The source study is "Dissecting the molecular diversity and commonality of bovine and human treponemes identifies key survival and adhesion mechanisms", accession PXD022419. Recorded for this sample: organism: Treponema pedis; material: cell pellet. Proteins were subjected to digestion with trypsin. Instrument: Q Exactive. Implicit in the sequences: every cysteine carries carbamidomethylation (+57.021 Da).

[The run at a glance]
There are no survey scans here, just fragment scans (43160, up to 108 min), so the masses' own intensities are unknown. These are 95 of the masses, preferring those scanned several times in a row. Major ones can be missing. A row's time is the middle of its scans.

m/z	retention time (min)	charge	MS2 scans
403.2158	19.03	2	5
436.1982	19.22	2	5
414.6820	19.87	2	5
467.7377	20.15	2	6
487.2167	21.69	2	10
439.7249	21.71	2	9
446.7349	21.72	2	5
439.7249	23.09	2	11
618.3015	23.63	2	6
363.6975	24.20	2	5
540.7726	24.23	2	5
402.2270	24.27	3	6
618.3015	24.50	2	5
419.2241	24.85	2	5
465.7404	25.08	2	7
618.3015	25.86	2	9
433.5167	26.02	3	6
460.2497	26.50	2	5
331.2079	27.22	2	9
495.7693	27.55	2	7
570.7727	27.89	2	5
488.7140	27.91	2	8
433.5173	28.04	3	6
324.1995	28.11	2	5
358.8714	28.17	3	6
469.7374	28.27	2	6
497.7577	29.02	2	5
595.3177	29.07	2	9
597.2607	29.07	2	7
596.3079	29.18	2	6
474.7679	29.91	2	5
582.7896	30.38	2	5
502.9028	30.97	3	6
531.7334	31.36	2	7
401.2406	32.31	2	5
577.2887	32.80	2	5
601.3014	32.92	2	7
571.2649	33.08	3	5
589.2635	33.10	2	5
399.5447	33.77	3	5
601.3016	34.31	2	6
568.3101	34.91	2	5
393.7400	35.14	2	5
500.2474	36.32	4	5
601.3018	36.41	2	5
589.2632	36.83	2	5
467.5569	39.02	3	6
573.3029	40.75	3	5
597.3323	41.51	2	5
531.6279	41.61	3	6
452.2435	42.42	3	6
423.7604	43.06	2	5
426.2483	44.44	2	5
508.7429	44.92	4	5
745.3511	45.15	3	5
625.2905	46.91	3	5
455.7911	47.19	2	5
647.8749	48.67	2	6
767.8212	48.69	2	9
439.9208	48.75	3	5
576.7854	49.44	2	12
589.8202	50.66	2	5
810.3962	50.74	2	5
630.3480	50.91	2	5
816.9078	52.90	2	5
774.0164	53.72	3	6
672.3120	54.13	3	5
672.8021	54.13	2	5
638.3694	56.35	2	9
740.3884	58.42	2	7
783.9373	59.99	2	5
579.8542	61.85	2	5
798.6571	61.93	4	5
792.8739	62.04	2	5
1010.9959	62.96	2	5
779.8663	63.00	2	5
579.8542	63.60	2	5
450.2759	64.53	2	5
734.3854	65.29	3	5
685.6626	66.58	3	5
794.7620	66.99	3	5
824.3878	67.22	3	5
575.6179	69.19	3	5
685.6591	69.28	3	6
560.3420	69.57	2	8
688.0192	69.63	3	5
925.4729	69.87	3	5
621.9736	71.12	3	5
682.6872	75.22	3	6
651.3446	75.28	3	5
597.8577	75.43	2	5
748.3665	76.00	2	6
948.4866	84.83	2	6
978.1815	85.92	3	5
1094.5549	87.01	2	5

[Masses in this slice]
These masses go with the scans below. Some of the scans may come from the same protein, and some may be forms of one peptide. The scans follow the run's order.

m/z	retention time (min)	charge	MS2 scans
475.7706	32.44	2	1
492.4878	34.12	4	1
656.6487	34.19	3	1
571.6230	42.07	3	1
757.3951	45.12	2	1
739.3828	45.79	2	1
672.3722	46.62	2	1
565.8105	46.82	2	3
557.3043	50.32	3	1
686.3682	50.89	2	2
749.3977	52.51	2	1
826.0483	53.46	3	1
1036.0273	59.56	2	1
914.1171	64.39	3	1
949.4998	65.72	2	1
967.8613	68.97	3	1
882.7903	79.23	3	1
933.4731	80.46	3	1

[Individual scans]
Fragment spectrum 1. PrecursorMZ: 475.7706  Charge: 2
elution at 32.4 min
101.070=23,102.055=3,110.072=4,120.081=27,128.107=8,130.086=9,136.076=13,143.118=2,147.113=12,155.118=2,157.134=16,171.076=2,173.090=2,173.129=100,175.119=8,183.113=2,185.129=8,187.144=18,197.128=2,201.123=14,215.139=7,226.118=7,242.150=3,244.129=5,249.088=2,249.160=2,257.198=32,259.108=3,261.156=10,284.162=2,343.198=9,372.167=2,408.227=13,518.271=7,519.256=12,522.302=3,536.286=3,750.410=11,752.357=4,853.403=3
Matches: {"TVTIQFNK": "99%"}
Protein: Dentilisin component prtP like protein (prtP, S6A8U2, Treponema pedis)
Annotated peaks: y1 147.113; y2 261.156; y3 408.227; y4 536.286; y6 750.410; b2 201.123; y1-NH3 130.086; y2-NH3 244.129; y4-H2O 518.271; y4-NH3 519.256; b2-H2O 183.113; b3-H2O 284.162; a2 173.129; int TI-CO 187.144; int TI-H2O 197.128; int TI 215.139; int IQ 242.150; int TIQ 343.198; imm Q 101.070; imm F 120.081

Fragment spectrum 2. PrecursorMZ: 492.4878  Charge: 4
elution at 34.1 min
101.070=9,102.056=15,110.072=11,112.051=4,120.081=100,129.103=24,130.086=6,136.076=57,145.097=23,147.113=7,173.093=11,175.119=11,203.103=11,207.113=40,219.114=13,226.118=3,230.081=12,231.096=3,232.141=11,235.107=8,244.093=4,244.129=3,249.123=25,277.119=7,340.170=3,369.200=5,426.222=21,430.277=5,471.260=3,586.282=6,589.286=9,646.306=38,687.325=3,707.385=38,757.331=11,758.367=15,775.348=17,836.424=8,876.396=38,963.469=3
Matches: {"TADKVDGAVSFTEGYGHGR": "99%"}
Protein: Dentilisin component prtP like protein (prtP, S6A8U2, Treponema pedis)
Annotated peaks: y1 175.119; y2 232.141; y3 369.200; y4 426.222; y5 589.286; y6 646.306; y7 775.348; y8 876.396; b2 173.093; b7 687.325; b8 758.367; y7-H2O 757.331; a2 145.097; int TE-CO 203.103; int SF-CO 207.113; int TE 231.096; int SF 235.107; int DGA 244.093; int DK 244.129; int FT 249.123; imm E 102.056; imm H 110.072; imm F 120.081; imm Y 136.076

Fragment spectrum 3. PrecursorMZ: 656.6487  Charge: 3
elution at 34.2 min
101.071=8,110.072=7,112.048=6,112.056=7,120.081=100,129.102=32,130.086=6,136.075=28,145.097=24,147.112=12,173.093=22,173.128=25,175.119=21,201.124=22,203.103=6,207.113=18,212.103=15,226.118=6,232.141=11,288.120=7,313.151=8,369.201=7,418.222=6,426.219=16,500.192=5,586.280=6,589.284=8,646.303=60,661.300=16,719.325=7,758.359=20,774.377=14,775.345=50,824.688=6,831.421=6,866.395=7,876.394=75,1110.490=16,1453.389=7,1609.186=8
Matches: {"TADKVDGAVSFTEGYGHGR isolated at M+1": "99%"}
Protein: Dentilisin component prtP like protein (prtP, S6A8U2, Treponema pedis)
Annotated peaks: y1 175.119; y2 232.141; y3 369.201; y4 426.219; y5 589.284; y6 646.303; y7 775.345; y8 876.394; y10 1110.490; b2 173.093; b3 288.120; b8 758.359; y16-H2O 2+ 831.421; a2 145.097; imm H 110.072; imm F 120.081; imm Y 136.075

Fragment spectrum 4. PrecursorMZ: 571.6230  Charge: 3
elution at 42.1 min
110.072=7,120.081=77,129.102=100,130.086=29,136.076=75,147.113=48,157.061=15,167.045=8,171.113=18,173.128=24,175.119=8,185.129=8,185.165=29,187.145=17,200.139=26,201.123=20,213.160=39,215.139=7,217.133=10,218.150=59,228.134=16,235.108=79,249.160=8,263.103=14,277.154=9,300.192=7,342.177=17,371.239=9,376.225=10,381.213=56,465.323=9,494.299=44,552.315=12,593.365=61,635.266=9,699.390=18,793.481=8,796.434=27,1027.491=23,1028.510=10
Matches: {"DFKDENGNSIVLYAK": "99%"}
Protein: Dentilisin component prtP like protein (prtP, S6A8U2, Treponema pedis)
Annotated peaks: y1 147.113; y2 218.150; y3 381.213; y4 494.299; y5 593.365; y7 793.481; b2 263.103; b5 635.266; y1-H2O 129.102; y1-NH3 130.086; y2-H2O 200.139; y2-NH3 201.123; a2 235.108; int IV-CO 185.165; int IV 213.160; int LY-CO 249.160; int LY 277.154; int SIV 300.192; int VLY 376.225; imm F 120.081; imm Y 136.076

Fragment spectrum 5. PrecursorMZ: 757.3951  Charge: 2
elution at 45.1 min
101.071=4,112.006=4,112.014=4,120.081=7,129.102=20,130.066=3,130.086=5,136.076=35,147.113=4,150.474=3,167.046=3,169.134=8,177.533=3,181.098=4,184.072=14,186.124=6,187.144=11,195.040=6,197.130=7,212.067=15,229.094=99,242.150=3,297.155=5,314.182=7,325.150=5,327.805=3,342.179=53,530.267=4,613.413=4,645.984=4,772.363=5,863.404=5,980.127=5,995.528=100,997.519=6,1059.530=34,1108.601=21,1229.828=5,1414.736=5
Matches: {"NNILPVIAM[+15.9949]GNEGR": "90%"}
Protein: Dentilisin component prtP like protein (prtP, S6A8U2, Treponema pedis)
Annotated peaks: y8 863.404; y10 1059.530; y10 2+ 530.267; b2 229.094; b3 342.179; y10-CH4SO 995.528; b2-NH3 212.067; b3-NH3 325.150; a3 314.182; int PV-CO 169.134; int PV 197.130

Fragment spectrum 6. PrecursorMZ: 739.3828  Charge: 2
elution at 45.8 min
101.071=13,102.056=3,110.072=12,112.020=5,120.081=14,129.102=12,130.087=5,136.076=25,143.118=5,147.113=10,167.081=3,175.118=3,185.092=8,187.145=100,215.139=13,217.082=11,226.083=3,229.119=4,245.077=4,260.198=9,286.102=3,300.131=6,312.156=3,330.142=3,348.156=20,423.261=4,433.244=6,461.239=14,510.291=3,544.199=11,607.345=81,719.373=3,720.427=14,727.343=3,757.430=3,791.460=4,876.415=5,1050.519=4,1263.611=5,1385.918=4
Matches: {"TLDENNALPSYLK": "99%"}
Protein: Dentilisin component prtP like protein (prtP, S6A8U2, Treponema pedis)
Annotated peaks: y1 147.113; y2 260.198; y3 423.261; y4 510.291; y5 607.345; y6 720.427; y7 791.460; y11 1263.611; b2 215.139; y1-H2O 129.102; y1-NH3 130.087; b3-H2O 312.156; a2 187.145; int PS-H2O 167.081; int PS 185.092; int DE-CO 217.082; int LD 229.119; int DE 245.077; int NNA 300.131; int PSY-H2O 330.142; int PSY 348.156; int LPSY 461.239; imm E 102.056; imm Y 136.076

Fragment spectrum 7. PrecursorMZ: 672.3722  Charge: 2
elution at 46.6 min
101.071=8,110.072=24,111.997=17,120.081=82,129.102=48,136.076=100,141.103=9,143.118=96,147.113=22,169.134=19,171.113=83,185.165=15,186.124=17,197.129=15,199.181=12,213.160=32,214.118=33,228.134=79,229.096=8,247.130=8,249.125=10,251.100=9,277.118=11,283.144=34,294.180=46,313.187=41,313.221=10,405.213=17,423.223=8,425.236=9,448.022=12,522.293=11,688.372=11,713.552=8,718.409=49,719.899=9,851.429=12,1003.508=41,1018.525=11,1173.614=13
Matches: {"VAGLGNNPVVEFK": "99%"}
Protein: Dentilisin component prtP like protein (prtP, S6A8U2, Treponema pedis)
Annotated peaks: y1 147.113; y2 294.180; y3 423.223; y4 522.293; y6 718.409; y9 1003.508; y11 1173.614; b2 171.113; b3 228.134; y1-H2O 129.102; y3-H2O 405.213; a2 143.118; int PV-CO 169.134; int PV 197.129; int EF-CO 249.125; int EF 277.118; int PVVE 425.236; imm F 120.081

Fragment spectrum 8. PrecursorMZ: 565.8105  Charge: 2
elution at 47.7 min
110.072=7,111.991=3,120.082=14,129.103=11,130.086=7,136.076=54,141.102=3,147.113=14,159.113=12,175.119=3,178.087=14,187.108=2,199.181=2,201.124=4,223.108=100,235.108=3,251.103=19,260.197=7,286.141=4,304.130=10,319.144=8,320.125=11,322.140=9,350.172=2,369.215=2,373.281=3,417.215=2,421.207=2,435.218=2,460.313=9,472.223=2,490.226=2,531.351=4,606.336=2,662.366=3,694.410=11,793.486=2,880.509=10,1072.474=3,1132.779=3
Matches: {"SYSVYASLLK": "99%"}
Protein: Dentilisin component prtP like protein (prtP, S6A8U2, Treponema pedis)
Annotated peaks: y1 147.113; y2 260.197; y3 373.281; y4 460.313; y5 531.351; y6 694.410; y7 793.486; y8 880.509; b2 251.103; y1-H2O 129.103; y1-NH3 130.086; b3-H2O 320.125; a2 223.108; int SV-CO 159.113; int SV 187.108; int SL 201.124; int YA 235.108; int YAS-H2O 304.130; int YAS 322.140; int YSV 350.172; int SVYA 421.207; imm Y 136.076

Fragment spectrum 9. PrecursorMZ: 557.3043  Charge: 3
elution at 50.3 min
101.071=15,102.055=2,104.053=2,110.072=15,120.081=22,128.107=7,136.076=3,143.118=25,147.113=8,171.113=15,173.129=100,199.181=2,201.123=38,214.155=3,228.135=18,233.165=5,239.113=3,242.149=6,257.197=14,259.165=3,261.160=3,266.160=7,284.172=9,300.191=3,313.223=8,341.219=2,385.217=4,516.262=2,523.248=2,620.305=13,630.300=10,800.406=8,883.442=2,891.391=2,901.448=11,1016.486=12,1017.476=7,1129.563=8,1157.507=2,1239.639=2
Matches: {"TVVAGIIDTGINMTHK": "99%"}
Protein: Dentilisin component prtP like protein (prtP, S6A8U2, Treponema pedis)
Annotated peaks: y1 147.113; y2 284.172; y3 385.217; y4 516.262; y5 630.300; y7 800.406; y8 901.448; y9 1016.486; y10 1129.563; b2 201.123; b3 300.191; y2-H2O 266.160; y8-H2O 883.442; a2 173.129; int VA-CO 143.118; int VA 171.113; int IN 228.135; int TH 239.113; int AGI 242.149; int VAGI 341.219; imm M 104.053; imm H 110.072

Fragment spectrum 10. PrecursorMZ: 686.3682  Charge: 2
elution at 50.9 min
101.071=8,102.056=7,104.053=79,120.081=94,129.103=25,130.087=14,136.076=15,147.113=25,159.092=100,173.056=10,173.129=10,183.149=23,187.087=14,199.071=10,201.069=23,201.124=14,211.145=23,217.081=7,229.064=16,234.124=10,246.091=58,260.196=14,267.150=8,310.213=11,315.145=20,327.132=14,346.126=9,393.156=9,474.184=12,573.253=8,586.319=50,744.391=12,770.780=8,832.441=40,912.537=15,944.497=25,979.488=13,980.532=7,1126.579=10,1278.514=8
Matches: {"GAWISISAPGDGIK": "90%"}
Protein: Dentilisin component prtP like protein (prtP, S6A8U2, Treponema pedis)
Annotated peaks: y1 147.113; y2 260.196; y6 586.319; y8 744.391; y10 944.497; b3 315.145; y1-H2O 129.103; y1-NH3 130.087; a2 101.071; int PGDG 327.132; imm W 159.092

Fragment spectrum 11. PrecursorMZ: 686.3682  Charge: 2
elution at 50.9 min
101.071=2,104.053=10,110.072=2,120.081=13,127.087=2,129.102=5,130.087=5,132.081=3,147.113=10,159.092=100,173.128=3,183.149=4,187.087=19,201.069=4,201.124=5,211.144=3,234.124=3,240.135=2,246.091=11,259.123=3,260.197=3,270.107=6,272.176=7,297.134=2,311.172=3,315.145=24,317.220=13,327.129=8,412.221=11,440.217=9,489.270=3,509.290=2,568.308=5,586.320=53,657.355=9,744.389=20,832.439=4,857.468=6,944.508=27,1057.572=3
Same precursor as scan 10 and at about the same time. The peaks in common include scan 10's b3, y1, y2, y6, y8 and y10.
Matches: {"GAWISISAPGDGIK": "99%"}
Protein: Dentilisin component prtP like protein (prtP, S6A8U2, Treponema pedis)
Annotated peaks: y1 147.113; y2 260.197; y3 317.220; y5 489.270; y6 586.320; y7 657.355; y8 744.389; y9 857.468; y10 944.508; b3 315.145; y1-H2O 129.102; y1-NH3 130.087; y6-H2O 568.308; b3-H2O 297.134; a2 101.071; int IS-CO 173.128; int IS 201.124; int PGD 270.107; int PGDG 327.129; int PGDGI 440.217; imm W 159.092

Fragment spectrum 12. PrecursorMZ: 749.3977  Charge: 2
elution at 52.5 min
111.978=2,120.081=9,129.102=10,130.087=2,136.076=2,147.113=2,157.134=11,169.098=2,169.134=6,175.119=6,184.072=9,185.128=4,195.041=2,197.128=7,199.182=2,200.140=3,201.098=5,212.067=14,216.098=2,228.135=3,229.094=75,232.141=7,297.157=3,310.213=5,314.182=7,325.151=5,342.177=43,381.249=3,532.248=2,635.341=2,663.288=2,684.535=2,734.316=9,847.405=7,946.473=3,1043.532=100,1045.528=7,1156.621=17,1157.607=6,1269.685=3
Relative to scan 5, this peptide measures about 15.99 Da lighter. The peaks in common include that scan's b2 and b3. Moved by the same mass: scan 5's y8 to 847.405, y10 to 1043.532.
Matches: {"NNILPVIAMGNEGR": "99%"}
Protein: Dentilisin component prtP like protein (prtP, S6A8U2, Treponema pedis)
Annotated peaks: y1 175.119; y2 232.141; y5 532.248; y6 663.288; y7 734.316; y8 847.405; y9 946.473; y10 1043.532; y11 1156.621; y12 1269.685; b2 229.094; b3 342.177; b2-NH3 212.067; b3-NH3 325.151; a2 201.098; a3 314.182; int IA-CO 157.134; int PV-CO 169.134; int IA 185.128; int PV 197.128; int NI-CO 200.140; int NI 228.135; int LPV 310.213; int PVIA 381.249

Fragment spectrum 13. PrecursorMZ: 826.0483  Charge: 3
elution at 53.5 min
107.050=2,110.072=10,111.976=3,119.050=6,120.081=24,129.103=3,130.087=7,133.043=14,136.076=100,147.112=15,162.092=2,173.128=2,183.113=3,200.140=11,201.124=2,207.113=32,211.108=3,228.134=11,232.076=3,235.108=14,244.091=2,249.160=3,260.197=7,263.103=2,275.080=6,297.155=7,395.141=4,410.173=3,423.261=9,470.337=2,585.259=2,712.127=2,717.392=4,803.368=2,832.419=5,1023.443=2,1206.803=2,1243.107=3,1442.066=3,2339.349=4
Matches: {"YACNLAAHGTNNEDIDFFYIK": "90%"}
Protein: Dentilisin component prtP like protein (prtP, S6A8U2, Treponema pedis)
Annotated peaks: y1 147.112; y2 260.197; y3 423.261; y5 717.392; y6 832.419; b2 235.108; b3 395.141; y1-H2O 129.103; y1-NH3 130.087; a2 207.113; int NL-CO 200.140; int NL 228.134; int AC 232.076; int NE 244.091; int DF 263.103; int CN 275.080; int DFF 410.173; imm H 110.072; imm F 120.081; imm C(cam) 133.043; imm Y 136.076

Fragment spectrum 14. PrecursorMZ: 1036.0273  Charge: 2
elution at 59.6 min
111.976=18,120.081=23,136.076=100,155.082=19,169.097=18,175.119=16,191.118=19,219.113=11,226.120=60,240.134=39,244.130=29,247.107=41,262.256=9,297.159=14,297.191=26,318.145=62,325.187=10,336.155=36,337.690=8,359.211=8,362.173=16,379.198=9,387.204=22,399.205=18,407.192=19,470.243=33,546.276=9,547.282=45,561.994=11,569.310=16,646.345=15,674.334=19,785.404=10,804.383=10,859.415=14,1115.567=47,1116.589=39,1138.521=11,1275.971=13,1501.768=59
Matches: {"YTAAYPAAFPGMLAVGATNGK": "90%"}
Protein: Dentilisin component prtP like protein (prtP, S6A8U2, Treponema pedis)
Annotated peaks: y6 547.282; y7 646.345; y12 1115.567; y16 1501.768; b3 336.155; b4 407.192; b2-H2O 247.107; b3-H2O 318.145; a4 379.198; int PG 155.082; int PA 169.097; int AF-CO 191.118; int AF 219.113; int PAA 240.134; int TAA 244.130; int PGML 399.205; int PGMLA 470.243; int PGMLAV 569.310; imm F 120.081; imm Y 136.076

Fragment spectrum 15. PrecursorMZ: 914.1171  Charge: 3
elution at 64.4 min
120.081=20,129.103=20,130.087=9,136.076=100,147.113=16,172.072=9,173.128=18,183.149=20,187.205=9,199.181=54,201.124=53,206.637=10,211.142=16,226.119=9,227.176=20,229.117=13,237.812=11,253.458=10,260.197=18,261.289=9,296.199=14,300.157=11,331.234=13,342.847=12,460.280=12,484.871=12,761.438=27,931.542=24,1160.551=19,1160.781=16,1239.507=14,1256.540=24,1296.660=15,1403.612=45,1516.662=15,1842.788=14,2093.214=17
Matches: {"LINGDYSGDPIANNSDYGLSITEALK": "90%"}
Protein: Dentilisin component prtP like protein (prtP, S6A8U2, Treponema pedis)
Annotated peaks: y1 147.113; y2 260.197; y3 331.234; y4 460.280; y7 761.438; y9 931.542; y12 1296.660; b2 227.176; y1-H2O 129.103; y1-NH3 130.087; a2 199.181; int NG 172.072; int LS-CO 173.128; int PI-CO 183.149; int LS 201.124; int PI 211.142; imm Y 136.076

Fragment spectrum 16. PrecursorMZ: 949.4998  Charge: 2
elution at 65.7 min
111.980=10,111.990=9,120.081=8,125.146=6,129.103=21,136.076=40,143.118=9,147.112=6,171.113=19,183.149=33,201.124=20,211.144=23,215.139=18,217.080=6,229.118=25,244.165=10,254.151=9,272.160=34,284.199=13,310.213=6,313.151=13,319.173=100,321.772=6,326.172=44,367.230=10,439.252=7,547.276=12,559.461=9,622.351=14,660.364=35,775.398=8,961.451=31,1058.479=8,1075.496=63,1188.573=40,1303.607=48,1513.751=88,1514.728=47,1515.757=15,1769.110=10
Matches: {"IGLTPLDLNGEDIIDGSR": "99%"}
Protein: Dentilisin component prtP like protein (prtP, S6A8U2, Treponema pedis)
Annotated peaks: y3 319.173; y5 547.276; y6 660.364; y7 775.398; y9 961.451; y10 1075.496; y11 1188.573; y12 1303.607; y14 1513.751; b2 171.113; b3 284.199; y10-NH3 1058.479; b4-H2O 367.230; a2 143.118; int PL-CO 183.149; int LD-CO 201.124; int PL 211.144; int LT 215.139; int LD 229.118; int GLT-H2O 254.151; int GLT 272.160; int PLD 326.172; int PLDL 439.252

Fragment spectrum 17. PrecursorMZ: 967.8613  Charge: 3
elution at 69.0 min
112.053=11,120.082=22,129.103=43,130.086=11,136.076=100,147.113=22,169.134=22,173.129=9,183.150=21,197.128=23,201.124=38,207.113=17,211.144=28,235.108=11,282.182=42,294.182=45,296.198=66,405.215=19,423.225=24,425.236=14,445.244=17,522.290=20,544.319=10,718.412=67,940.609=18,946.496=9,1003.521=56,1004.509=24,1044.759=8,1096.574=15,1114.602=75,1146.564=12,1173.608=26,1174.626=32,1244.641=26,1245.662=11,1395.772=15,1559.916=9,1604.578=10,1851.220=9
Compared with scan 7, the neutral mass is about 1557.83 Da heavier. Shared peaks include scan 7's y1, y2, y3, y4, y6, y9 and y11.
Matches: {"ISLVDEETKVPLAYVAGLGNNPVVEFK": "90%"}
Protein: Dentilisin component prtP like protein (prtP, S6A8U2, Treponema pedis)
Annotated peaks: y1 147.113; y2 294.182; y3 423.225; y4 522.290; y6 718.412; y8 946.496; y9 1003.521; y11 1173.608; y12 1244.641; b2 201.124; b10 1114.602; b13 1395.772; y1-H2O 129.103; y1-NH3 130.086; y3-H2O 405.215; b3-H2O 296.198; b10-H2O 1096.574; a2 173.129; int VP-CO 169.134; int PL-CO 183.150; int VP 197.128; int AY-CO 207.113; int PL 211.144; int AY 235.108; int PLA 282.182; int PVVE 425.236; int PLAY 445.244; imm F 120.082; imm Y 136.076

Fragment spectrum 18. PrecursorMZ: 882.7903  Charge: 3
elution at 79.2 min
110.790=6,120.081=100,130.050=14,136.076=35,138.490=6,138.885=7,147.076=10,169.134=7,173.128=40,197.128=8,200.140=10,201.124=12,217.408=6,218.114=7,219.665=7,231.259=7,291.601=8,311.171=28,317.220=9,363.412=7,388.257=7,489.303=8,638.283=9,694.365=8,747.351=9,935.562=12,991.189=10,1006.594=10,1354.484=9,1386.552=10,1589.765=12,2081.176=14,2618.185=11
Matches: {"TVPVNMSLGGSYGTEFAFSVLTAAVK": "60%", "something else": "40%"}
Protein: Dentilisin component prtP like protein (prtP, S6A8U2, Treponema pedis), if the peptide is right
Annotated peaks: y3 317.220; y4 388.257; y5 489.303; y9 935.562; y10 1006.594; b2 201.124; a2 173.128; int VP-CO 169.134; int VP 197.128; int PVN 311.171; imm F 120.081; imm Y 136.076

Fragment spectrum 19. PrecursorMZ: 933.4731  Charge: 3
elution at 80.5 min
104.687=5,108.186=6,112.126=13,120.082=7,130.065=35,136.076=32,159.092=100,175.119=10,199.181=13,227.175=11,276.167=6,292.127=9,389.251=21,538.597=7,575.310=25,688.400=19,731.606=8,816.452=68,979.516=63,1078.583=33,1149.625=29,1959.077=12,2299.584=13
Matches: {"LISYQSLDVDGGGSAWAVYGALADLTR": "90%"}
Protein: Dentilisin component prtP like protein (prtP, S6A8U2, Treponema pedis)
Annotated peaks: y1 175.119; y2 276.167; y3 389.251; y5 575.310; y6 688.400; y8 816.452; y9 979.516; y10 1078.583; y11 1149.625; b2 227.175; a2 199.181; int YQ 292.127; imm Y 136.076; imm W 159.092

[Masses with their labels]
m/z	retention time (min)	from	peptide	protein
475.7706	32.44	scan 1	TVTIQFNK	prtP
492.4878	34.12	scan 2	TADKVDGAVSFTEGYGHGR	prtP
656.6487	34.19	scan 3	TADKVDGAVSFTEGYGHGR isolated at M+1	prtP
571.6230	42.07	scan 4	DFKDENGNSIVLYAK	prtP
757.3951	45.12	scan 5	NNILPVIAM[+15.9949]GNEGR	prtP
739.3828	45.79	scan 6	TLDENNALPSYLK	prtP
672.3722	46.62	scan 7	VAGLGNNPVVEFK	prtP
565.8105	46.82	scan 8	SYSVYASLLK	prtP
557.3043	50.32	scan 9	TVVAGIIDTGINMTHK	prtP
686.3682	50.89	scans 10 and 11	GAWISISAPGDGIK	prtP
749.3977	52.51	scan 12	NNILPVIAMGNEGR	prtP
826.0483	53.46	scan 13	YACNLAAHGTNNEDIDFFYIK	prtP
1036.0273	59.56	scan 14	YTAAYPAAFPGMLAVGATNGK	prtP
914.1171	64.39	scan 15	LINGDYSGDPIANNSDYGLSITEALK	prtP
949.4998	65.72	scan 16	IGLTPLDLNGEDIIDGSR	prtP
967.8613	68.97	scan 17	ISLVDEETKVPLAYVAGLGNNPVVEFK	prtP
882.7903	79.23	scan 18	TVPVNMSLGGSYGTEFAFSVLTAAVK (uncertain)	prtP, if the peptide is right
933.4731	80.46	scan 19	LISYQSLDVDGGGSAWAVYGALADLTR	prtP

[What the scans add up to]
- Scans 1, 2, 3, 4, 5, 6, 7, 8, 9, 10, 11, 12, 13, 14, 15, 16, 17 and 19: 15 peptides of Dentilisin component prtP like protein (prtP, S6A8U2, Treponema pedis). These scans cover residues 149-174, 185-215, 274-300, 313-325, 361-395, 405-418, 469-487, 529-555, 562-571, 586-593, 679-696 and 724-744 of its 746 residues. Scan 18 may belong here too.